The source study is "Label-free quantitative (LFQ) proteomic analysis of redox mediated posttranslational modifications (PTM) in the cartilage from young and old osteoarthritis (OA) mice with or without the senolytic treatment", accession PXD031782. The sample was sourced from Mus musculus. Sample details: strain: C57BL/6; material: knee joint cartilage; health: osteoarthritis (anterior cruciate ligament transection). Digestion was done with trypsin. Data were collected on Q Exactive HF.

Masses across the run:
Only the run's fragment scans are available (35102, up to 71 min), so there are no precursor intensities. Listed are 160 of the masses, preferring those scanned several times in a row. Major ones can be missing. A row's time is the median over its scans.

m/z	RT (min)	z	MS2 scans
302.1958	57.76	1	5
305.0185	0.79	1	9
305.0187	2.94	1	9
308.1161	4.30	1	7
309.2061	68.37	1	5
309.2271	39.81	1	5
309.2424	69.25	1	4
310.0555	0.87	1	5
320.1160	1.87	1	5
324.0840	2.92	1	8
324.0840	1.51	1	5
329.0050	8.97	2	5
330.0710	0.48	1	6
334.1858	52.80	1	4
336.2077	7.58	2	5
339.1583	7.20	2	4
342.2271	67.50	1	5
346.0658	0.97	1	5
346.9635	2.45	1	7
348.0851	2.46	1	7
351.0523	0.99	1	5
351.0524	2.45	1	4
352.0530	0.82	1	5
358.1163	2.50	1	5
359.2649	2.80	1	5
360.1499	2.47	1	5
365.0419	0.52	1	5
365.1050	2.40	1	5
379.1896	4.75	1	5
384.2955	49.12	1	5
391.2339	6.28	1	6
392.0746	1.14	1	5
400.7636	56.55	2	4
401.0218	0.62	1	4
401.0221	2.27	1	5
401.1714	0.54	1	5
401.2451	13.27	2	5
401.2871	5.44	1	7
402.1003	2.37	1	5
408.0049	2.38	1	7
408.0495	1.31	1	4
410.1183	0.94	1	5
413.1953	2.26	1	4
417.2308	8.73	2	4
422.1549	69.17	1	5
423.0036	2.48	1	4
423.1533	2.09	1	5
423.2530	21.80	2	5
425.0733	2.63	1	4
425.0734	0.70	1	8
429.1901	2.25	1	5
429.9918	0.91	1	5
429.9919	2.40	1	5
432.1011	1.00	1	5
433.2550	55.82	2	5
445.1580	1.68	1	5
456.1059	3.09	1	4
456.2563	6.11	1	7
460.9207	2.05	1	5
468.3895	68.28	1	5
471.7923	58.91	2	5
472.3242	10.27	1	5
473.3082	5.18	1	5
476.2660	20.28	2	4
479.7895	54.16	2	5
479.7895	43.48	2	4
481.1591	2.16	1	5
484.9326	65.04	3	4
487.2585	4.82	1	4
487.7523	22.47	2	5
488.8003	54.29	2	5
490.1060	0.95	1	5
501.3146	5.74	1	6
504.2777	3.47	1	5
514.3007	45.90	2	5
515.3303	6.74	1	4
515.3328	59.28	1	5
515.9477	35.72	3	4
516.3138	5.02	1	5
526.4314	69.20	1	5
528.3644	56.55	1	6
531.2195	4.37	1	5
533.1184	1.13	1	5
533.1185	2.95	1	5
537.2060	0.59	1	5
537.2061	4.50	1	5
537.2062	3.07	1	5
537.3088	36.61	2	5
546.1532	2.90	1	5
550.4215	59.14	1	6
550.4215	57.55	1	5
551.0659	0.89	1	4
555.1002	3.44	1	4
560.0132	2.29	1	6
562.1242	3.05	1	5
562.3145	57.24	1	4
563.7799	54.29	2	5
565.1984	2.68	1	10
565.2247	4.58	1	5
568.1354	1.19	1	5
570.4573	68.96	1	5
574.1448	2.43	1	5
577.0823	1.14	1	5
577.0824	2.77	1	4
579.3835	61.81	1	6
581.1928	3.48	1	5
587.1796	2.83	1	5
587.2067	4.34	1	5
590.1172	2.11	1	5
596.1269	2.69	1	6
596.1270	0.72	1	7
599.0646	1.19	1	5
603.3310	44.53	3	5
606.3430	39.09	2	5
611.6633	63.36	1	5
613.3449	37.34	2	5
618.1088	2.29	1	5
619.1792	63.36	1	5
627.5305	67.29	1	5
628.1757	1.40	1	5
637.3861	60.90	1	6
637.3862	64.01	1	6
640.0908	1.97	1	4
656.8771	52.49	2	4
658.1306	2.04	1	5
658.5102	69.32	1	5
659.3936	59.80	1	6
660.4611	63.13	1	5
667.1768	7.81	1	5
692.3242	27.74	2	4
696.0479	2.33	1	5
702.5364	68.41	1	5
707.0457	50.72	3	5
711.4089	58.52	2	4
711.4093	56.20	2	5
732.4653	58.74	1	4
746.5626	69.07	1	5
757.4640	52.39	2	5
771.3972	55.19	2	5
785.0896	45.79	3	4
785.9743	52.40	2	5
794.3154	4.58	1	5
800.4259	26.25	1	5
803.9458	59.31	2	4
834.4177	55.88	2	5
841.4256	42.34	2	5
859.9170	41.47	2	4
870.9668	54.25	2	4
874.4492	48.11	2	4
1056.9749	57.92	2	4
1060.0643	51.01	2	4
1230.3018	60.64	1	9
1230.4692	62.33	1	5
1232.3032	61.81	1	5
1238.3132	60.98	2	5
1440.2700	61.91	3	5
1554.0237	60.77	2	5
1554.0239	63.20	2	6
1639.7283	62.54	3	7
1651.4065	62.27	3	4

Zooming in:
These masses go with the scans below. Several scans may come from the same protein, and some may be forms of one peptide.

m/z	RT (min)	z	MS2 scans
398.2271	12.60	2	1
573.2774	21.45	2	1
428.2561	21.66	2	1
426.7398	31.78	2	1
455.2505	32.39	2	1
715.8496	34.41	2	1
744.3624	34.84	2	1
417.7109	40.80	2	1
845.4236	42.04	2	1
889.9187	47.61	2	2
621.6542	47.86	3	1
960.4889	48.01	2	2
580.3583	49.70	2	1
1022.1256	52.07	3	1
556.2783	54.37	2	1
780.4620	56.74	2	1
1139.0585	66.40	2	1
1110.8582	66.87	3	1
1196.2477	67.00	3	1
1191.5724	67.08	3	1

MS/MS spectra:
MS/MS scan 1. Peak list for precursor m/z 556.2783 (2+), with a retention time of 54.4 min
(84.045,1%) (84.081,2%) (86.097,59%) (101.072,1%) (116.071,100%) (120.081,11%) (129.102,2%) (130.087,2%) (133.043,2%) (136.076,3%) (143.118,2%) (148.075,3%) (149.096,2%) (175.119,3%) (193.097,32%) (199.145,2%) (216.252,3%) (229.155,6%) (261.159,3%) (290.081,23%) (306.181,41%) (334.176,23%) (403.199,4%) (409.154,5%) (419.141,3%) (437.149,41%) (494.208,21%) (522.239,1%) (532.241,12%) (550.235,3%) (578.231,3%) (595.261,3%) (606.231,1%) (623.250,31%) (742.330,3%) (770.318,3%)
Candidate: [+57.0215]-YIC[+57.0215]EFIIP, probability 0.75
From: C-type lectin domain family 3 member A (Clec3a, Q9EPW4), if the peptide is right
Interpreted peaks:
(84.045,1%)[E-H2O immonium] (84.081,2%)[unassigned] (86.097,59%)[L/I immonium] (101.072,1%)[unassigned] (116.071,100%)[y(1)] (120.081,11%)[F immonium] (129.102,2%)[unassigned] (130.087,2%)[unassigned] (133.043,2%)[C(cam) immonium] (136.076,3%)[Y immonium] (143.118,2%)[unassigned] (148.075,3%)[unassigned] (149.096,2%)[unassigned] (175.119,3%)[unassigned] (193.097,32%)[a(1)] (199.145,2%)[unassigned] (216.252,3%)[unassigned] (229.155,6%)[y(2)] (261.159,3%)[int(FI)] (290.081,23%)[int(C[+57.0215]E)] (306.181,41%)[a(2)] (334.176,23%)[b(2)] (403.199,4%)[unassigned] (409.154,5%)[unassigned] (419.141,3%)[int(C[+57.0215]EF-H2O)] (437.149,41%)[int(C[+57.0215]EF)] (494.208,21%)[b(3)] (522.239,1%)[unassigned] (532.241,12%)[unassigned] (550.235,3%)[int(IC[+57.0215]EF)] (578.231,3%)[unassigned] (595.261,3%)[unassigned] (606.231,1%)[unassigned] (623.250,31%)[b(4)] (742.330,3%)[a(5)] (770.318,3%)[b(5)]

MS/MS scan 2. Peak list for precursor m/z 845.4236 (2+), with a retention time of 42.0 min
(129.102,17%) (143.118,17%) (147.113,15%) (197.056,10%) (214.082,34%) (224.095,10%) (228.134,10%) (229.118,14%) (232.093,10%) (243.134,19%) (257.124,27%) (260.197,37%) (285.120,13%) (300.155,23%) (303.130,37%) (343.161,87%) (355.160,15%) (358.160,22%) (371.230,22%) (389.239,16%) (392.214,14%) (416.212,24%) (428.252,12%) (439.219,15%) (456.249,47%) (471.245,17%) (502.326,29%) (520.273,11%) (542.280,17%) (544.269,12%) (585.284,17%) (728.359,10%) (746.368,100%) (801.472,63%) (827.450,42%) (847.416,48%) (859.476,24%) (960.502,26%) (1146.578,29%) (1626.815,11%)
Candidate: [+57.0215]-SSALQWLTPEQTSGK, probability 0.75
From: Leukotriene A-4 hydrolase (Lta4h, P24527), if the peptide is right
Interpreted peaks:
(129.102,17%)[y(1)-H2O] (143.118,17%)[unassigned] (147.113,15%)[y(1)] (197.056,10%)[unassigned] (214.082,34%)[b(2)-H2O] (224.095,10%)[unassigned] (228.134,10%)[unassigned] (229.118,14%)[unassigned] (232.093,10%)[b(2)] (243.134,19%)[unassigned] (257.124,27%)[unassigned] (260.197,37%)[unassigned] (285.120,13%)[b(3)-H2O] (300.155,23%)[unassigned] (303.130,37%)[b(3)] (343.161,87%)[unassigned] (355.160,15%)[int(PEQ)] (358.160,22%)[unassigned] (371.230,22%)[unassigned] (389.239,16%)[unassigned] (392.214,14%)[y(4)] (416.212,24%)[b(4)] (428.252,12%)[unassigned] (439.219,15%)[unassigned] (456.249,47%)[unassigned] (471.245,17%)[unassigned] (502.326,29%)[unassigned] (520.273,11%)[y(5)] (542.280,17%)[unassigned] (544.269,12%)[b(5)] (585.284,17%)[unassigned] (728.359,10%)[y(7)-H2O] (746.368,100%)[y(7)] (801.472,63%)[unassigned] (827.450,42%)[unassigned] (847.416,48%)[y(8)] (859.476,24%)[unassigned] (960.502,26%)[y(9)] (1146.578,29%)[y(10)] (1626.815,11%)[unassigned]

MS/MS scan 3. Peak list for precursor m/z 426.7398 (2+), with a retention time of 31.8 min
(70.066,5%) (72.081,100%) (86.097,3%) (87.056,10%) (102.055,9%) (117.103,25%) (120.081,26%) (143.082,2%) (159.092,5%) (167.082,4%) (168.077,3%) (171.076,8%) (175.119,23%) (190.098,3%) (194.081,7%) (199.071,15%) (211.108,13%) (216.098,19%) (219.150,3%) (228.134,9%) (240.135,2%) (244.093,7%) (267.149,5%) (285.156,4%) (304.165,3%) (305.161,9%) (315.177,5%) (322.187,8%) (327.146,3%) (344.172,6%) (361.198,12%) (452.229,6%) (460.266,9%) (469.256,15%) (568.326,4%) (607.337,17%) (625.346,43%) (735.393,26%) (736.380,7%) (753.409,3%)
Candidate: VQGVFFR, probability 0.99
From: Acylphosphatase-1 (Acyp1, P56376)
Interpreted peaks:
(70.066,5%)[unassigned] (72.081,100%)[V immonium] (86.097,3%)[unassigned] (87.056,10%)[unassigned] (102.055,9%)[unassigned] (117.103,25%)[unassigned] (120.081,26%)[F immonium] (143.082,2%)[unassigned] (159.092,5%)[unassigned] (167.082,4%)[unassigned] (168.077,3%)[unassigned] (171.076,8%)[unassigned] (175.119,23%)[y(1)] (190.098,3%)[unassigned] (194.081,7%)[unassigned] (199.071,15%)[unassigned] (211.108,13%)[b(2)-NH3] (216.098,19%)[unassigned] (219.150,3%)[unassigned] (228.134,9%)[b(2)] (240.135,2%)[unassigned] (244.093,7%)[unassigned] (267.149,5%)[b(3)-H2O] (285.156,4%)[b(3)] (304.165,3%)[int(GVF)] (305.161,9%)[y(2)-NH3] (315.177,5%)[unassigned] (322.187,8%)[y(2)] (327.146,3%)[unassigned] (344.172,6%)[unassigned] (361.198,12%)[unassigned] (452.229,6%)[y(3)-NH3] (460.266,9%)[unassigned] (469.256,15%)[y(3)] (568.326,4%)[y(4)] (607.337,17%)[unassigned] (625.346,43%)[y(5)] (735.393,26%)[unassigned] (736.380,7%)[y(6)-NH3] (753.409,3%)[y(6)]

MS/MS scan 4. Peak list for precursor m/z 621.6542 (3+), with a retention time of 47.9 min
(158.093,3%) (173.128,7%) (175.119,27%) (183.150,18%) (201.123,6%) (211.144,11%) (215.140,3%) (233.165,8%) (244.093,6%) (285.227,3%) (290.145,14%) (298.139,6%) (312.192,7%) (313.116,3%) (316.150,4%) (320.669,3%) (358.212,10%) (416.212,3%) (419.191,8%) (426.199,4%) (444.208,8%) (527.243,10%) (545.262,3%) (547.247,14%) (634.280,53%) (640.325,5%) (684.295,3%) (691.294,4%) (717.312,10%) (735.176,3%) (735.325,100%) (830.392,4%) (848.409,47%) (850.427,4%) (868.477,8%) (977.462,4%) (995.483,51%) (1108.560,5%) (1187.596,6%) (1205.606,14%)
Candidate: LSDAGITPLFLTSQEDR, probability 0.98
From: Collagen alpha-3(VI) chain (Col6a3, E9PWQ3)
Interpreted peaks:
(158.093,3%)[y(1)-NH3] (173.128,7%)[a(2)] (175.119,27%)[y(1)] (183.150,18%)[int(PL-CO)] (201.123,6%)[b(2)] (211.144,11%)[int(PL)] (215.140,3%)[int(IT)] (233.165,8%)[unassigned] (244.093,6%)[int(DAG)] (285.227,3%)[unassigned] (290.145,14%)[y(2)] (298.139,6%)[b(3)-H2O] (312.192,7%)[int(ITP)] (313.116,3%)[unassigned] (316.150,4%)[b(3)] (320.669,3%)[unassigned] (358.212,10%)[int(PLF)] (416.212,3%)[a(5)] (419.191,8%)[y(3)] (426.199,4%)[b(5)-H2O] (444.208,8%)[b(5)] (527.243,10%)[unassigned] (545.262,3%)[unassigned] (547.247,14%)[y(4)] (634.280,53%)[y(5)] (640.325,5%)[b(7)-H2O] (684.295,3%)[unassigned] (691.294,4%)[unassigned] (717.312,10%)[y(6)-H2O] (735.176,3%)[unassigned] (735.325,100%)[y(6)] (830.392,4%)[y(7)-H2O] (848.409,47%)[y(7)] (850.427,4%)[unassigned] (868.477,8%)[b(9)] (977.462,4%)[y(8)-H2O] (995.483,51%)[y(8)] (1108.560,5%)[y(9)] (1187.596,6%)[y(10)-H2O] (1205.606,14%)[y(10)]

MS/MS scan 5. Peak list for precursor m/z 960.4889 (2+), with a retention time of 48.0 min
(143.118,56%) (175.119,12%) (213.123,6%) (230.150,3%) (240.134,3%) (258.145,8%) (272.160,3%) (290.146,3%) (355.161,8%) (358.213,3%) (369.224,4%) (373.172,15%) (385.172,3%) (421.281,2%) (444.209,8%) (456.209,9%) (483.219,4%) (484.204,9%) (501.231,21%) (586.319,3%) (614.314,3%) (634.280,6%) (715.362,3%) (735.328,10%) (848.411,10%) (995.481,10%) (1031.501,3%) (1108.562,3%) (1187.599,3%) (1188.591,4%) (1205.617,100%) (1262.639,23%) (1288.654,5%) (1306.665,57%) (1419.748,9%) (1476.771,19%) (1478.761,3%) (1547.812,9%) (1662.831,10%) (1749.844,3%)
Relative to scan 4, the neutral mass is about 57.02 Da heavier. The peaks in common include that scan's y(1), y(2), y(5), y(6), y(7), y(8), y(9) and y(10). Moved by the same mass: scan 4's b(2) to 258.145, b(3) to 373.172, b(5) to 501.231.
Candidate: [+57.0215]-LSDAGITPLFLTSQEDR, probability 0.65
From: Collagen alpha-3(VI) chain (Col6a3, E9PWQ3), if the peptide is right
Interpreted peaks:
(143.118,56%)[a(1)] (175.119,12%)[y(1)] (213.123,6%)[unassigned] (230.150,3%)[a(2)] (240.134,3%)[b(2)-H2O] (258.145,8%)[b(2)] (272.160,3%)[int(GIT)] (290.146,3%)[y(2)] (355.161,8%)[b(3)-H2O] (358.213,3%)[int(PLF)] (369.224,4%)[unassigned] (373.172,15%)[b(3)] (385.172,3%)[unassigned] (421.281,2%)[unassigned] (444.209,8%)[b(4)] (456.209,9%)[unassigned] (483.219,4%)[b(5)-H2O] (484.204,9%)[unassigned] (501.231,21%)[b(5)] (586.319,3%)[a(6)] (614.314,3%)[b(6)] (634.280,6%)[y(5)] (715.362,3%)[b(7)] (735.328,10%)[y(6)] (848.411,10%)[y(7)] (995.481,10%)[y(8)] (1031.501,3%)[unassigned] (1108.562,3%)[y(9)] (1187.599,3%)[y(10)-H2O] (1188.591,4%)[y(10)-NH3] (1205.617,100%)[y(10)] (1262.639,23%)[unassigned] (1288.654,5%)[y(11)-H2O] (1306.665,57%)[y(11)] (1419.748,9%)[y(12)] (1476.771,19%)[y(13)] (1478.761,3%)[unassigned] (1547.812,9%)[y(14)] (1662.831,10%)[y(15)] (1749.844,3%)[unassigned]

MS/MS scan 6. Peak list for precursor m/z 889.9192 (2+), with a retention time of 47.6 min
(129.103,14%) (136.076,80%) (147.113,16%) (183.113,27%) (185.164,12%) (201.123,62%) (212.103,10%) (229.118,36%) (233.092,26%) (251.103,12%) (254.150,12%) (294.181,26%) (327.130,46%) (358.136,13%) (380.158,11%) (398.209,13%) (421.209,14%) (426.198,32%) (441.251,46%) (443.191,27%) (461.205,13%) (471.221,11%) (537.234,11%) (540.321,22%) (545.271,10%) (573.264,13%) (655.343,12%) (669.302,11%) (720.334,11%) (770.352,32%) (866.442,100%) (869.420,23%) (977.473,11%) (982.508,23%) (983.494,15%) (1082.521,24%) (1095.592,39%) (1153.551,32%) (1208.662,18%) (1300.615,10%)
Candidate: EVYSFASEPNDVFFK, probability 0.99
From: Collagen alpha-3(VI) chain (Col6a3, E9PWQ3)
Interpreted peaks:
(129.103,14%)[y(1)-H2O] (136.076,80%)[Y immonium] (147.113,16%)[y(1)] (183.113,27%)[unassigned] (185.164,12%)[unassigned] (201.123,62%)[a(2)] (212.103,10%)[int(PN)] (229.118,36%)[b(2)] (233.092,26%)[int(YS-H2O)] (251.103,12%)[int(YS)] (254.150,12%)[unassigned] (294.181,26%)[y(2)] (327.130,46%)[int(PND)] (358.136,13%)[unassigned] (380.158,11%)[unassigned] (398.209,13%)[unassigned] (421.209,14%)[unassigned] (426.198,32%)[int(PNDV)] (441.251,46%)[y(3)] (443.191,27%)[unassigned] (461.205,13%)[b(4)-H2O] (471.221,11%)[unassigned] (537.234,11%)[unassigned] (540.321,22%)[y(4)] (545.271,10%)[unassigned] (573.264,13%)[int(PNDVF)] (655.343,12%)[y(5)] (669.302,11%)[unassigned] (720.334,11%)[int(PNDVFF)] (770.352,32%)[unassigned] (866.442,100%)[y(7)] (869.420,23%)[unassigned] (977.473,11%)[y(8)-H2O] (982.508,23%)[unassigned] (983.494,15%)[unassigned] (1082.521,24%)[y(9)] (1095.592,39%)[unassigned] (1153.551,32%)[y(10)] (1208.662,18%)[unassigned] (1300.615,10%)[y(11)]

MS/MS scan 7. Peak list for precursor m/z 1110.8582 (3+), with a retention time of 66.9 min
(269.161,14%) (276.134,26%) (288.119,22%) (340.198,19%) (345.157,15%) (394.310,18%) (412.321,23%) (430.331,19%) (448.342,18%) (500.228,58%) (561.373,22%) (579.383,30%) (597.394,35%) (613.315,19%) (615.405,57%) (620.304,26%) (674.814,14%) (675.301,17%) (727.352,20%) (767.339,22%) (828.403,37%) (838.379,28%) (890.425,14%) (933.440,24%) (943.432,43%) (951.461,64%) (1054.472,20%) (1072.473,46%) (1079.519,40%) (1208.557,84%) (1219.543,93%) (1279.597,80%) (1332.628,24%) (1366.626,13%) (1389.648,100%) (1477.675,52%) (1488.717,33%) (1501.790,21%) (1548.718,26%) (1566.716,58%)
Candidate: FQSSAVM[+15.9949]ALQEASEAYLVGLFEDTNLC[+57.0215]AIH, probability 0.99
From: Histone H3.2 (H3c2, P84228)
Interpreted peaks:
(269.161,14%)[y(2)] (276.134,26%)[b(2)] (288.119,22%)[int(EAS)] (340.198,19%)[y(3)] (345.157,15%)[b(3)-H2O] (394.310,18%)[unassigned] (412.321,23%)[unassigned] (430.331,19%)[unassigned] (448.342,18%)[unassigned] (500.228,58%)[y(4)] (561.373,22%)[unassigned] (579.383,30%)[unassigned] (597.394,35%)[unassigned] (613.315,19%)[y(5)] (615.405,57%)[unassigned] (620.304,26%)[b(6)] (674.814,14%)[unassigned] (675.301,17%)[unassigned] (727.352,20%)[y(6)] (767.339,22%)[b(7)] (828.403,37%)[y(7)] (838.379,28%)[b(8)] (890.425,14%)[unassigned] (933.440,24%)[unassigned] (943.432,43%)[y(8)] (951.461,64%)[b(9)] (1054.472,20%)[unassigned] (1072.473,46%)[y(9)] (1079.519,40%)[b(10)] (1208.557,84%)[b(11)] (1219.543,93%)[y(10)] (1279.597,80%)[b(12)] (1332.628,24%)[y(11)] (1366.626,13%)[b(13)] (1389.648,100%)[y(12)] (1477.675,52%)[b(14)-H2O] (1488.717,33%)[y(13)] (1501.790,21%)[unassigned] (1548.718,26%)[unassigned] (1566.716,58%)[b(15)]

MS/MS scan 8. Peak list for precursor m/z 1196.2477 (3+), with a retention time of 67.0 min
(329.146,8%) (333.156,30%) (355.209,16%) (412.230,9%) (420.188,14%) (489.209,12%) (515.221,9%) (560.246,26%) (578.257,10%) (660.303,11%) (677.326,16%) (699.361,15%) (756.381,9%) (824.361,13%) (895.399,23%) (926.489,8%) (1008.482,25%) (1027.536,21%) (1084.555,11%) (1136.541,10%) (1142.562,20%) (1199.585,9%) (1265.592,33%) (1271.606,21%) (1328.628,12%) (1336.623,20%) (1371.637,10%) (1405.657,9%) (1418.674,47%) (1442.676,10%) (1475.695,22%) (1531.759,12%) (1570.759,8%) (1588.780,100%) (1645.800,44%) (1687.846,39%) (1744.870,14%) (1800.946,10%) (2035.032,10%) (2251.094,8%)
Candidate: [+57.0215]-FQSSAVM[+15.9949]ALQEASEAYLVGLFEDTNLC[+57.0215]AIHAK, probability 0.75
From: Histone H3.2 (H3c2, P84228), if the peptide is right
Interpreted peaks:
(329.146,8%)[int(QEA)] (333.156,30%)[b(2)] (355.209,16%)[y(3)] (412.230,9%)[unassigned] (420.188,14%)[b(3)] (489.209,12%)[b(4)-H2O] (515.221,9%)[unassigned] (560.246,26%)[b(5)-H2O] (578.257,10%)[b(5)] (660.303,11%)[b(6)-NH3] (677.326,16%)[b(6)] (699.361,15%)[y(6)] (756.381,9%)[unassigned] (824.361,13%)[b(7)] (895.399,23%)[b(8)] (926.489,8%)[y(8)] (1008.482,25%)[b(9)] (1027.536,21%)[y(9)] (1084.555,11%)[unassigned] (1136.541,10%)[b(10)] (1142.562,20%)[y(10)] (1199.585,9%)[unassigned] (1265.592,33%)[b(11)] (1271.606,21%)[y(11)] (1328.628,12%)[unassigned] (1336.623,20%)[b(12)] (1371.637,10%)[unassigned] (1405.657,9%)[unassigned] (1418.674,47%)[y(12)] (1442.676,10%)[unassigned] (1475.695,22%)[unassigned] (1531.759,12%)[y(13)] (1570.759,8%)[y(14)-H2O] (1588.780,100%)[y(14)] (1645.800,44%)[unassigned] (1687.846,39%)[y(15)] (1744.870,14%)[unassigned] (1800.946,10%)[y(16)] (2035.032,10%)[y(18)] (2251.094,8%)[y(20)]

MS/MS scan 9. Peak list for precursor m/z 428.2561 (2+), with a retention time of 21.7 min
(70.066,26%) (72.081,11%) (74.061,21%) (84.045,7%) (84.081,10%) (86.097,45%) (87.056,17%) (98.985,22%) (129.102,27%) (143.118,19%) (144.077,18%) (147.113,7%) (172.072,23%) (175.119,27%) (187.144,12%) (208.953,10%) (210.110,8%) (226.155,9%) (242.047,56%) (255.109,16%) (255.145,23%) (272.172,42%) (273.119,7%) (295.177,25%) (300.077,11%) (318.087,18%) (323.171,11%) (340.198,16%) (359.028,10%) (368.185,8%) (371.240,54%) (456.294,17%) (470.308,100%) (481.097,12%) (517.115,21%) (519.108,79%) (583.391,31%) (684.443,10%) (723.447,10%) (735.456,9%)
Candidate: [+57.0215]-GGTLVVPR, probability 0.70
From: C-type lectin domain family 3 member A (Clec3a, Q9EPW4), if the peptide is right
Interpreted peaks:
(70.066,26%)[P immonium] (72.081,11%)[V immonium] (74.061,21%)[T immonium] (84.045,7%)[unassigned] (84.081,10%)[unassigned] (86.097,45%)[L/I immonium] (87.056,17%)[a(1)] (98.985,22%)[unassigned] (129.102,27%)[unassigned] (143.118,19%)[unassigned] (144.077,18%)[a(2)] (147.113,7%)[unassigned] (172.072,23%)[b(2)] (175.119,27%)[y(1)] (187.144,12%)[unassigned] (208.953,10%)[unassigned] (210.110,8%)[unassigned] (226.155,9%)[unassigned] (242.047,56%)[unassigned] (255.109,16%)[b(3)-H2O] (255.145,23%)[y(2)-NH3] (272.172,42%)[y(2)] (273.119,7%)[b(3)] (295.177,25%)[unassigned] (300.077,11%)[unassigned] (318.087,18%)[unassigned] (323.171,11%)[unassigned] (340.198,16%)[unassigned] (359.028,10%)[unassigned] (368.185,8%)[unassigned] (371.240,54%)[y(3)] (456.294,17%)[unassigned] (470.308,100%)[y(4)] (481.097,12%)[unassigned] (517.115,21%)[unassigned] (519.108,79%)[unassigned] (583.391,31%)[y(5)] (684.443,10%)[y(6)] (723.447,10%)[y(7)-H2O] (735.456,9%)[unassigned]

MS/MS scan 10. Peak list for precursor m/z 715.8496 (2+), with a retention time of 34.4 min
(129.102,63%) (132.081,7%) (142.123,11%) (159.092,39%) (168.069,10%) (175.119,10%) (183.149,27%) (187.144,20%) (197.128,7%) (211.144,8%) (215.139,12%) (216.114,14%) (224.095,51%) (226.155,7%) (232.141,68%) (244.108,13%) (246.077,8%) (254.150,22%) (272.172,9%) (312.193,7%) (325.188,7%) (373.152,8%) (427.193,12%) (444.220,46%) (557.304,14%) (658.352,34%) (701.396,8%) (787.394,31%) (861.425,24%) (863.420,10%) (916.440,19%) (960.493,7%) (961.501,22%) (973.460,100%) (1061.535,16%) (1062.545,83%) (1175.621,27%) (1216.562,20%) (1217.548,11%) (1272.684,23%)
Candidate: ITGWGEETLPDGR, probability 0.99
From: Tubulointerstitial nephritis antigen-like (Tinagl1, Q99JR5)
Interpreted peaks:
(129.102,63%)[unassigned] (132.081,7%)[unassigned] (142.123,11%)[unassigned] (159.092,39%)[W immonium] (168.069,10%)[unassigned] (175.119,10%)[y(1)] (183.149,27%)[int(LP-CO)] (187.144,20%)[a(2)] (197.128,7%)[b(2)-H2O] (211.144,8%)[int(LP)] (215.139,12%)[b(2)] (216.114,14%)[int(GW-CO)] (224.095,51%)[unassigned] (226.155,7%)[unassigned] (232.141,68%)[y(2)] (244.108,13%)[int(GW)] (246.077,8%)[unassigned] (254.150,22%)[b(3)-H2O] (272.172,9%)[unassigned] (312.193,7%)[int(TLP)] (325.188,7%)[unassigned] (373.152,8%)[int(WGE)] (427.193,12%)[y(4)-NH3] (444.220,46%)[y(4)] (557.304,14%)[y(5)] (658.352,34%)[y(6)] (701.396,8%)[unassigned] (787.394,31%)[y(7)] (861.425,24%)[unassigned] (863.420,10%)[unassigned] (916.440,19%)[y(8)] (960.493,7%)[unassigned] (961.501,22%)[unassigned] (973.460,100%)[y(9)] (1061.535,16%)[unassigned] (1062.545,83%)[unassigned] (1175.621,27%)[unassigned] (1216.562,20%)[y(11)] (1217.548,11%)[unassigned] (1272.684,23%)[unassigned]

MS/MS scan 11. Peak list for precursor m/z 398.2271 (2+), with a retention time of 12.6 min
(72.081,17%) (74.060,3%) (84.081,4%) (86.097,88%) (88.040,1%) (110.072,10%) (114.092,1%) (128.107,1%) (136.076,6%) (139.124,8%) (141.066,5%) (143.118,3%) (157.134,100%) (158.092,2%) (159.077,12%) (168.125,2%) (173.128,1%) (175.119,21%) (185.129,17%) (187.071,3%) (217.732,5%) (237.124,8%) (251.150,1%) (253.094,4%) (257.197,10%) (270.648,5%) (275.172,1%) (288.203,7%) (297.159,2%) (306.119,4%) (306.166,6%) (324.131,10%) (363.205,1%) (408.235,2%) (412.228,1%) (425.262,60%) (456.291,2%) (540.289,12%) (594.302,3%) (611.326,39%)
Candidate: AIADHIR, probability 0.80
From: Malate dehydrogenase, cytoplasmic (Mdh1, P14152), if the peptide is right
Interpreted peaks:
(72.081,17%)[unassigned] (74.060,3%)[unassigned] (84.081,4%)[unassigned] (86.097,88%)[L/I immonium] (88.040,1%)[D immonium] (110.072,10%)[H immonium] (114.092,1%)[unassigned] (128.107,1%)[unassigned] (136.076,6%)[unassigned] (139.124,8%)[unassigned] (141.066,5%)[unassigned] (143.118,3%)[unassigned] (157.134,100%)[a(2)] (158.092,2%)[y(1)-NH3] (159.077,12%)[int(AD-CO)] (168.125,2%)[unassigned] (173.128,1%)[unassigned] (175.119,21%)[y(1)] (185.129,17%)[b(2)] (187.071,3%)[int(AD)] (217.732,5%)[unassigned] (237.124,8%)[unassigned] (251.150,1%)[int(HI)] (253.094,4%)[int(DH)] (257.197,10%)[unassigned] (270.648,5%)[y(4)++] (275.172,1%)[unassigned] (288.203,7%)[y(2)] (297.159,2%)[y(5)-H2O++] (306.119,4%)[unassigned] (306.166,6%)[y(5)++] (324.131,10%)[int(ADH)] (363.205,1%)[unassigned] (408.235,2%)[y(3)-NH3] (412.228,1%)[unassigned] (425.262,60%)[y(3)] (456.291,2%)[unassigned] (540.289,12%)[y(4)] (594.302,3%)[y(5)-NH3] (611.326,39%)[y(5)]

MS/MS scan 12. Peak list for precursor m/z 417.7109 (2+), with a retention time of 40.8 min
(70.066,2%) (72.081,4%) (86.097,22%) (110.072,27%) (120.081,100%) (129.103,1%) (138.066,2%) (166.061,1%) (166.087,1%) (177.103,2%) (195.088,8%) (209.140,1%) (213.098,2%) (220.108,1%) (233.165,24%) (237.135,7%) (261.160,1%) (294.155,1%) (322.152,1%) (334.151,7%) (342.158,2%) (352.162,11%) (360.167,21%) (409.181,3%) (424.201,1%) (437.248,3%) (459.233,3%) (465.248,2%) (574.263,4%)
Candidate: FLDVHGF, probability 0.55
From: C-type lectin domain family 3 member A (Clec3a, Q9EPW4), if the peptide is right
Interpreted peaks:
(70.066,2%)[unassigned] (72.081,4%)[V immonium] (86.097,22%)[L/I immonium] (110.072,27%)[H immonium] (120.081,100%)[F immonium] (129.103,1%)[unassigned] (138.066,2%)[unassigned] (166.061,1%)[unassigned] (166.087,1%)[y(1)] (177.103,2%)[unassigned] (195.088,8%)[int(HG)] (209.140,1%)[int(VH-CO)] (213.098,2%)[unassigned] (220.108,1%)[unassigned] (233.165,24%)[a(2)] (237.135,7%)[int(VH)] (261.160,1%)[b(2)] (294.155,1%)[int(VHG)] (322.152,1%)[unassigned] (334.151,7%)[unassigned] (342.158,2%)[y(3)-H2O] (352.162,11%)[int(DVH)] (360.167,21%)[y(3)] (409.181,3%)[int(DVHG)] (424.201,1%)[unassigned] (437.248,3%)[unassigned] (459.233,3%)[y(4)] (465.248,2%)[int(LDVH)] (574.263,4%)[y(5)]

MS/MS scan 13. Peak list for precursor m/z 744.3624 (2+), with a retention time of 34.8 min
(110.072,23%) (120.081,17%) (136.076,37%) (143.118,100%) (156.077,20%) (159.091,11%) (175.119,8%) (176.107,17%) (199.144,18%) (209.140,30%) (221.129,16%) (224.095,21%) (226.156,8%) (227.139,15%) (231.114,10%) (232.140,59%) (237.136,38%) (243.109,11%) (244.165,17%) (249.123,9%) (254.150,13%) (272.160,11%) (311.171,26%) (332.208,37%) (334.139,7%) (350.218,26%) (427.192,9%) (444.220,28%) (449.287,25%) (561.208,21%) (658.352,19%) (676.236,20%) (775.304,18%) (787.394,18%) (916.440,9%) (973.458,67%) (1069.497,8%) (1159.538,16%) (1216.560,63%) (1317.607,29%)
Compared with scan 10, the neutral mass is about 57.03 Da heavier. The peaks in common include that scan's y(1), y(2), y(4), y(6), y(7), y(8), y(9) and y(11). Moved by the same mass: scan 10's b(2) to 272.160.
Candidate: [+57.0215]-ITGWGEETLPDGR, probability 0.80
From: Tubulointerstitial nephritis antigen-like (Tinagl1, Q99JR5), if the peptide is right
Interpreted peaks:
(110.072,23%)[unassigned] (120.081,17%)[unassigned] (136.076,37%)[unassigned] (143.118,100%)[a(1)] (156.077,20%)[unassigned] (159.091,11%)[W immonium] (175.119,8%)[y(1)] (176.107,17%)[unassigned] (199.144,18%)[unassigned] (209.140,30%)[unassigned] (221.129,16%)[unassigned] (224.095,21%)[unassigned] (226.156,8%)[unassigned] (227.139,15%)[unassigned] (231.114,10%)[unassigned] (232.140,59%)[y(2)] (237.136,38%)[unassigned] (243.109,11%)[unassigned] (244.165,17%)[a(2)] (249.123,9%)[unassigned] (254.150,13%)[b(2)-H2O] (272.160,11%)[b(2)] (311.171,26%)[b(3)-H2O] (332.208,37%)[unassigned] (334.139,7%)[unassigned] (350.218,26%)[unassigned] (427.192,9%)[y(4)-NH3] (444.220,28%)[y(4)] (449.287,25%)[unassigned] (561.208,21%)[unassigned] (658.352,19%)[y(6)] (676.236,20%)[unassigned] (775.304,18%)[unassigned] (787.394,18%)[y(7)] (916.440,9%)[y(8)] (973.458,67%)[y(9)] (1069.497,8%)[unassigned] (1159.538,16%)[y(10)] (1216.560,63%)[y(11)] (1317.607,29%)[y(12)]

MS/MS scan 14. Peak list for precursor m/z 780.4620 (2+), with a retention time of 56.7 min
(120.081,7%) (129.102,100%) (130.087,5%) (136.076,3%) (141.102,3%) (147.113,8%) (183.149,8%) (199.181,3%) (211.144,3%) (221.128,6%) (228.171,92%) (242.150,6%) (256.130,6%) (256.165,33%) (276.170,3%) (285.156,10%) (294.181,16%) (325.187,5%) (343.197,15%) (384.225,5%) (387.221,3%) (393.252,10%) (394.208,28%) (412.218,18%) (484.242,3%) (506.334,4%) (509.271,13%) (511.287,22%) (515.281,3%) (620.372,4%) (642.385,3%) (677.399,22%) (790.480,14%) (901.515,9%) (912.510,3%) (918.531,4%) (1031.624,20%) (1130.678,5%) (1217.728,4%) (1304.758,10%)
Candidate: [+57.0215]-VVSSVLQLGNIVFK, probability 0.70
From: Myosin-11 (Myh11, O08638), if the peptide is right
Interpreted peaks:
(120.081,7%)[F immonium] (129.102,100%)[a(1)] (130.087,5%)[y(1)-NH3] (136.076,3%)[unassigned] (141.102,3%)[unassigned] (147.113,8%)[y(1)] (183.149,8%)[unassigned] (199.181,3%)[unassigned] (211.144,3%)[unassigned] (221.128,6%)[unassigned] (228.171,92%)[a(2)] (242.150,6%)[int(LQ)] (256.130,6%)[unassigned] (256.165,33%)[b(2)] (276.170,3%)[y(2)-H2O] (285.156,10%)[int(LGN)] (294.181,16%)[y(2)] (325.187,5%)[b(3)-H2O] (343.197,15%)[b(3)] (384.225,5%)[int(GNIV)] (387.221,3%)[int(SSVL)] (393.252,10%)[y(3)] (394.208,28%)[unassigned] (412.218,18%)[b(4)-H2O] (484.242,3%)[unassigned] (506.334,4%)[y(4)] (509.271,13%)[unassigned] (511.287,22%)[b(5)-H2O] (515.281,3%)[unassigned] (620.372,4%)[y(5)] (642.385,3%)[b(6)] (677.399,22%)[y(6)] (790.480,14%)[y(7)] (901.515,9%)[y(8)-NH3] (912.510,3%)[unassigned] (918.531,4%)[y(8)] (1031.624,20%)[y(9)] (1130.678,5%)[unassigned] (1217.728,4%)[y(11)] (1304.758,10%)[y(12)]

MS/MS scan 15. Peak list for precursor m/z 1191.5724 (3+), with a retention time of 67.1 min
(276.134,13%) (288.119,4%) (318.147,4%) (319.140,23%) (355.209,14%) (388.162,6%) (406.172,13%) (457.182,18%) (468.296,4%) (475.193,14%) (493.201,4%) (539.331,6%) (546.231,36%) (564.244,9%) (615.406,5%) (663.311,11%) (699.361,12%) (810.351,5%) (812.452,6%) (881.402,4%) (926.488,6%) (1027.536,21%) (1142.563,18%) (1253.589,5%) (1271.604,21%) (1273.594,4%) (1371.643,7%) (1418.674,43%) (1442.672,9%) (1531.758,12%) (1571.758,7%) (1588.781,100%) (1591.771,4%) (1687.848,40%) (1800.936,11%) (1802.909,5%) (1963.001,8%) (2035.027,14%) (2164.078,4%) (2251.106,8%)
Candidate: [+43.0058]-FQSSAVM[+15.9949]ALQEASEAYLVGLFEDTNLC[+57.0215]AIHAK, probability 0.90
From: Histone H3.2 (H3c2, P84228)
Interpreted peaks:
(276.134,13%)[unassigned] (288.119,4%)[int(EAS)] (318.147,4%)[int(AVM[+15.9949])] (319.140,23%)[b(2)] (355.209,14%)[y(3)] (388.162,6%)[b(3)-H2O] (406.172,13%)[b(3)] (457.182,18%)[unassigned] (468.296,4%)[y(4)] (475.193,14%)[b(4)-H2O] (493.201,4%)[b(4)] (539.331,6%)[y(5)] (546.231,36%)[b(5)-H2O] (564.244,9%)[b(5)] (615.406,5%)[unassigned] (663.311,11%)[b(6)] (699.361,12%)[y(6)] (810.351,5%)[b(7)] (812.452,6%)[y(7)] (881.402,4%)[unassigned] (926.488,6%)[y(8)] (1027.536,21%)[y(9)] (1142.563,18%)[y(10)] (1253.589,5%)[y(11)-H2O] (1271.604,21%)[y(11)] (1273.594,4%)[unassigned] (1371.643,7%)[unassigned] (1418.674,43%)[y(12)] (1442.672,9%)[unassigned] (1531.758,12%)[y(13)] (1571.758,7%)[y(14)-NH3] (1588.781,100%)[y(14)] (1591.771,4%)[unassigned] (1687.848,40%)[y(15)] (1800.936,11%)[y(16)] (1802.909,5%)[unassigned] (1963.001,8%)[unassigned] (2035.027,14%)[y(18)] (2164.078,4%)[y(19)] (2251.106,8%)[y(20)]

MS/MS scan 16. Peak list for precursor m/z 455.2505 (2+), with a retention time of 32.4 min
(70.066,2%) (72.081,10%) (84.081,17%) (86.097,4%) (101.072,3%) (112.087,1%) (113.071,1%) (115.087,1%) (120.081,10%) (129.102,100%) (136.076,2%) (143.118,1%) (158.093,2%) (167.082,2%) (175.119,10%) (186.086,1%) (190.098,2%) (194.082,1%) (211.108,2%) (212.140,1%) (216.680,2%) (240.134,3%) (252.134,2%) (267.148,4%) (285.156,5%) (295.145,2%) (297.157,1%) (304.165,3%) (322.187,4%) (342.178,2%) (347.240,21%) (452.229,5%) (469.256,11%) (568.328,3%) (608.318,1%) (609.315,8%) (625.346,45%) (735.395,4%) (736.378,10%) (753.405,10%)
Against scan 3, this peptide measures about 57.02 Da heavier. The peaks in common include that scan's y(1), y(2), y(3), y(4), y(5) and y(6). Shifted by that mass: that scan's b(2) to 285.156, b(3) to 342.178.
Candidate: [+57.0215]-VQGVFFR, probability 0.90
From: Acylphosphatase-1 (Acyp1, P56376)
Interpreted peaks:
(70.066,2%)[unassigned] (72.081,10%)[V immonium] (84.081,17%)[unassigned] (86.097,4%)[unassigned] (101.072,3%)[Q immonium] (112.087,1%)[R-NH3 immonium] (113.071,1%)[unassigned] (115.087,1%)[unassigned] (120.081,10%)[F immonium] (129.102,100%)[a(1)] (136.076,2%)[unassigned] (143.118,1%)[unassigned] (158.093,2%)[y(1)-NH3] (167.082,2%)[unassigned] (175.119,10%)[y(1)] (186.086,1%)[int(QG)] (190.098,2%)[unassigned] (194.082,1%)[unassigned] (211.108,2%)[unassigned] (212.140,1%)[unassigned] (216.680,2%)[unassigned] (240.134,3%)[unassigned] (252.134,2%)[unassigned] (267.148,4%)[b(2)-H2O] (285.156,5%)[b(2)] (295.145,2%)[int(FF)] (297.157,1%)[unassigned] (304.165,3%)[int(GVF)] (322.187,4%)[y(2)] (342.178,2%)[b(3)] (347.240,21%)[unassigned] (452.229,5%)[y(3)-NH3] (469.256,11%)[y(3)] (568.328,3%)[y(4)] (608.318,1%)[y(5)-NH3] (609.315,8%)[unassigned] (625.346,45%)[y(5)] (735.395,4%)[unassigned] (736.378,10%)[y(6)-NH3] (753.405,10%)[y(6)]

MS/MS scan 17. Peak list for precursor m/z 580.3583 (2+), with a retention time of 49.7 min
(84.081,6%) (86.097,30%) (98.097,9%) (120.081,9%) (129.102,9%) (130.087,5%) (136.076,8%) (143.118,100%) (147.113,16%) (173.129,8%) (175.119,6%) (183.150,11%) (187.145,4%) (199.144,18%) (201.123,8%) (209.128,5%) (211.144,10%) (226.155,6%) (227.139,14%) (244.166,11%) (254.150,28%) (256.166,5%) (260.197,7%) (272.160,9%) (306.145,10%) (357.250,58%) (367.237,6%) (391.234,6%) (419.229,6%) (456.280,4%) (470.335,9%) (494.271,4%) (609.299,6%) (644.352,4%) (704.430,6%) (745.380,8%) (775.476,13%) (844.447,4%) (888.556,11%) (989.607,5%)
Candidate: [+57.0215]-ITLAAYLPLK, probability 0.85
From: Nuclear pore membrane glycoprotein 210 (Nup210, Q9QY81)
Interpreted peaks:
(84.081,6%)[K-NH3 immonium] (86.097,30%)[L/I immonium] (98.097,9%)[unassigned] (120.081,9%)[unassigned] (129.102,9%)[y(1)-H2O] (130.087,5%)[y(1)-NH3] (136.076,8%)[Y immonium] (143.118,100%)[a(1)] (147.113,16%)[y(1)] (173.129,8%)[unassigned] (175.119,6%)[unassigned] (183.150,11%)[int(LP-CO)] (187.145,4%)[unassigned] (199.144,18%)[unassigned] (201.123,8%)[unassigned] (209.128,5%)[unassigned] (211.144,10%)[int(LP)] (226.155,6%)[unassigned] (227.139,14%)[unassigned] (244.166,11%)[a(2)] (254.150,28%)[b(2)-H2O] (256.166,5%)[int(LAA)] (260.197,7%)[y(2)] (272.160,9%)[b(2)] (306.145,10%)[int(AAY)] (357.250,58%)[y(3)] (367.237,6%)[b(3)-H2O] (391.234,6%)[unassigned] (419.229,6%)[int(LAAY)] (456.280,4%)[b(4)] (470.335,9%)[y(4)] (494.271,4%)[unassigned] (609.299,6%)[unassigned] (644.352,4%)[unassigned] (704.430,6%)[y(6)] (745.380,8%)[unassigned] (775.476,13%)[y(7)] (844.447,4%)[unassigned] (888.556,11%)[y(8)] (989.607,5%)[y(9)]

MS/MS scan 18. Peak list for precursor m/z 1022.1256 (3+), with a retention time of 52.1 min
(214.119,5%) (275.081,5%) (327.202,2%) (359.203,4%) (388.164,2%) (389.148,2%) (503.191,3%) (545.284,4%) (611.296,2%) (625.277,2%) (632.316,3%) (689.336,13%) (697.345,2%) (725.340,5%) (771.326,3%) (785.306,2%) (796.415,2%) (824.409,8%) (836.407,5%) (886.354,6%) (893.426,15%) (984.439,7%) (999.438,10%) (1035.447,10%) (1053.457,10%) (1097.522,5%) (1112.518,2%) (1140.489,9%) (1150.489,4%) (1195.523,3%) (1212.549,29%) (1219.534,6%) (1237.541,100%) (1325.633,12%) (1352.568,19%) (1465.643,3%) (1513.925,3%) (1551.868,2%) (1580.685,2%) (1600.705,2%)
Candidate: NVLTC[+57.0215]HVC[+57.0215]LDIC[+57.0215]NIDPSC[+57.0215]GFGSWRPS, probability 0.99
From: Collagen alpha-3(VI) chain (Col6a3, E9PWQ3)
Interpreted peaks:
(214.119,5%)[b(2)] (275.081,5%)[int(C[+57.0215]N)] (327.202,2%)[b(3)] (359.203,4%)[y(3)] (388.164,2%)[int(IC[+57.0215]N)] (389.148,2%)[int(C[+57.0215]LD)] (503.191,3%)[int(DIC[+57.0215]N)] (545.284,4%)[y(4)] (611.296,2%)[unassigned] (625.277,2%)[unassigned] (632.316,3%)[y(5)] (689.336,13%)[y(6)] (697.345,2%)[a(6)] (725.340,5%)[b(6)] (771.326,3%)[unassigned] (785.306,2%)[unassigned] (796.415,2%)[a(7)] (824.409,8%)[b(7)] (836.407,5%)[y(7)] (886.354,6%)[unassigned] (893.426,15%)[y(8)] (984.439,7%)[b(8)] (999.438,10%)[unassigned] (1035.447,10%)[y(9)-H2O] (1053.457,10%)[y(9)] (1097.522,5%)[b(9)] (1112.518,2%)[unassigned] (1140.489,9%)[y(10)] (1150.489,4%)[unassigned] (1195.523,3%)[b(10)-NH3] (1212.549,29%)[b(10)] (1219.534,6%)[y(11)-H2O] (1237.541,100%)[y(11)] (1325.633,12%)[b(11)] (1352.568,19%)[y(12)] (1465.643,3%)[y(13)] (1513.925,3%)[unassigned] (1551.868,2%)[unassigned] (1580.685,2%)[unassigned] (1600.705,2%)[unassigned]

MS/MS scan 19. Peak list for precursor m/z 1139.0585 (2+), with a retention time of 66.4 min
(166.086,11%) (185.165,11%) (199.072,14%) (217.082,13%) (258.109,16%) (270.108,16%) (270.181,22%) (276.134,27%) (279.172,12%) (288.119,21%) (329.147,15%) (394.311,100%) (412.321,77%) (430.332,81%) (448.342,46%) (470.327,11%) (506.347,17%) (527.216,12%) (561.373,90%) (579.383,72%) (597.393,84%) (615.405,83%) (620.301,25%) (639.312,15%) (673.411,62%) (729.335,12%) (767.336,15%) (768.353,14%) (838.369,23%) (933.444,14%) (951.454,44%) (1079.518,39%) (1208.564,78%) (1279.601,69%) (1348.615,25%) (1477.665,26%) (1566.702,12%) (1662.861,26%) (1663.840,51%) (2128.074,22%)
Relative to scan 7, the neutral mass is about 1053.45 Da lighter. The peaks in common include that scan's b(6), b(7), b(8), b(9), b(10), b(11), b(12) and b(15). Moved by the same mass: that scan's y(11) to 279.172 (y(2) here).
Candidate: FQSSAVM[+15.9949]ALQEASEAYLVGLF, probability 0.99
From: Histone H3.2 (H3c2, P84228)
Interpreted peaks:
(166.086,11%)[y(1)] (185.165,11%)[unassigned] (199.072,14%)[unassigned] (217.082,13%)[unassigned] (258.109,16%)[unassigned] (270.108,16%)[int(EAS-H2O)] (270.181,22%)[int(LVG)] (276.134,27%)[b(2)] (279.172,12%)[y(2)] (288.119,21%)[int(EAS)] (329.147,15%)[int(QEA)] (394.311,100%)[unassigned] (412.321,77%)[unassigned] (430.332,81%)[unassigned] (448.342,46%)[unassigned] (470.327,11%)[unassigned] (506.347,17%)[unassigned] (527.216,12%)[unassigned] (561.373,90%)[unassigned] (579.383,72%)[unassigned] (597.393,84%)[unassigned] (615.405,83%)[unassigned] (620.301,25%)[b(6)] (639.312,15%)[unassigned] (673.411,62%)[unassigned] (729.335,12%)[unassigned] (767.336,15%)[b(7)] (768.353,14%)[unassigned] (838.369,23%)[b(8)] (933.444,14%)[b(9)-H2O] (951.454,44%)[b(9)] (1079.518,39%)[b(10)] (1208.564,78%)[b(11)] (1279.601,69%)[b(12)] (1348.615,25%)[b(13)-H2O] (1477.665,26%)[b(14)-H2O] (1566.702,12%)[b(15)] (1662.861,26%)[unassigned] (1663.840,51%)[unassigned] (2128.074,22%)[unassigned]

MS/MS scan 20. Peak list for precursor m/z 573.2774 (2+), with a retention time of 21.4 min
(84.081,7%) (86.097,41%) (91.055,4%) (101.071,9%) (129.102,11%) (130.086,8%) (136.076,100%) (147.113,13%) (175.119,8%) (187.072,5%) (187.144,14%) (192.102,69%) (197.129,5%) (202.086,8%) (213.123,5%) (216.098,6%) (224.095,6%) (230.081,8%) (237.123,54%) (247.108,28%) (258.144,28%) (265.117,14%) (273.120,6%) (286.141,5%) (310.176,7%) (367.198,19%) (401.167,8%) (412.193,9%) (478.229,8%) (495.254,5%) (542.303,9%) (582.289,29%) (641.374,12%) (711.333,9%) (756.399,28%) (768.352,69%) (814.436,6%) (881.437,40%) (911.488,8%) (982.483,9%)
Candidate: YTLGESQGYK, probability 0.99
From: Leukotriene A-4 hydrolase (Lta4h, P24527)
Interpreted peaks:
(84.081,7%)[K-NH3 immonium] (86.097,41%)[L/I immonium] (91.055,4%)[unassigned] (101.071,9%)[Q immonium] (129.102,11%)[y(1)-H2O] (130.086,8%)[y(1)-NH3] (136.076,100%)[Y immonium] (147.113,13%)[y(1)] (175.119,8%)[unassigned] (187.072,5%)[int(GE)] (187.144,14%)[unassigned] (192.102,69%)[unassigned] (197.129,5%)[unassigned] (202.086,8%)[unassigned] (213.123,5%)[unassigned] (216.098,6%)[int(SQ)] (224.095,6%)[unassigned] (230.081,8%)[unassigned] (237.123,54%)[a(2)] (247.108,28%)[b(2)-H2O] (258.144,28%)[unassigned] (265.117,14%)[b(2)] (273.120,6%)[int(SQG)] (286.141,5%)[unassigned] (310.176,7%)[y(2)] (367.198,19%)[y(3)] (401.167,8%)[unassigned] (412.193,9%)[unassigned] (478.229,8%)[y(4)-NH3] (495.254,5%)[y(4)] (542.303,9%)[unassigned] (582.289,29%)[y(5)] (641.374,12%)[unassigned] (711.333,9%)[y(6)] (756.399,28%)[unassigned] (768.352,69%)[y(7)] (814.436,6%)[unassigned] (881.437,40%)[y(8)] (911.488,8%)[unassigned] (982.483,9%)[y(9)]

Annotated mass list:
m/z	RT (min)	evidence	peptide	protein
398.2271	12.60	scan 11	AIADHIR (uncertain)	Mdh1, if the peptide is right
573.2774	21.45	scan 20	YTLGESQGYK	Lta4h
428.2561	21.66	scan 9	[+57.0215]-GGTLVVPR (uncertain)	Clec3a, if the peptide is right
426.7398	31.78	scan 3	VQGVFFR	Acyp1
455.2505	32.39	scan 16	[+57.0215]-VQGVFFR	Acyp1
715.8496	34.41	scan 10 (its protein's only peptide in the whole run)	ITGWGEETLPDGR	Tinagl1 (rests on one peptide)
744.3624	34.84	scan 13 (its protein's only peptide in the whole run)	[+57.0215]-ITGWGEETLPDGR (uncertain)	Tinagl1, if the peptide is right (rests on one peptide)
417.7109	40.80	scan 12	FLDVHGF (uncertain)	Clec3a, if the peptide is right
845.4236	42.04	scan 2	[+57.0215]-SSALQWLTPEQTSGK (uncertain)	Lta4h, if the peptide is right
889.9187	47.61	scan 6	EVYSFASEPNDVFFK	Col6a3
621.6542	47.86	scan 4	LSDAGITPLFLTSQEDR	Col6a3
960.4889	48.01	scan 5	[+57.0215]-LSDAGITPLFLTSQEDR (uncertain)	Col6a3, if the peptide is right
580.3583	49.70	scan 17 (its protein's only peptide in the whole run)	[+57.0215]-ITLAAYLPLK	Nup210 (rests on one peptide)
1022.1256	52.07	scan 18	NVLTC[+57.0215]HVC[+57.0215]LDIC[+57.0215]NIDPSC[+57.0215]GFGSWRPS	Col6a3
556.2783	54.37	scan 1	[+57.0215]-YIC[+57.0215]EFIIP (uncertain)	Clec3a, if the peptide is right
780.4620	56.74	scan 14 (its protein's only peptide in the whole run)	[+57.0215]-VVSSVLQLGNIVFK (uncertain)	Myh11, if the peptide is right (rests on one peptide)
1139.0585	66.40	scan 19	FQSSAVM[+15.9949]ALQEASEAYLVGLF	H3c2
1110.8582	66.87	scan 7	FQSSAVM[+15.9949]ALQEASEAYLVGLFEDTNLC[+57.0215]AIH	H3c2
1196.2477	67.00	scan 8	[+57.0215]-FQSSAVM[+15.9949]ALQEASEAYLVGLFEDTNLC[+57.0215]AIHAK (uncertain)	H3c2, if the peptide is right
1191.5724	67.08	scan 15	[+43.0058]-FQSSAVM[+15.9949]ALQEASEAYLVGLFEDTNLC[+57.0215]AIHAK	H3c2

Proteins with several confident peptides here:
- Scans 4, 6 and 18: 3 peptides of Collagen alpha-3(VI) chain (Col6a3, E9PWQ3). These scans cover residues 2530-2546, 2577-2602 and 2779-2793 of its 3284 residues. Scan 5 may belong here too.
- Scans 7, 15 and 19: 3 peptides of Histone H3.2 (H3c2, P84228). These scans cover residues 85-116 of its 136 residues. Scan 8 may belong here too.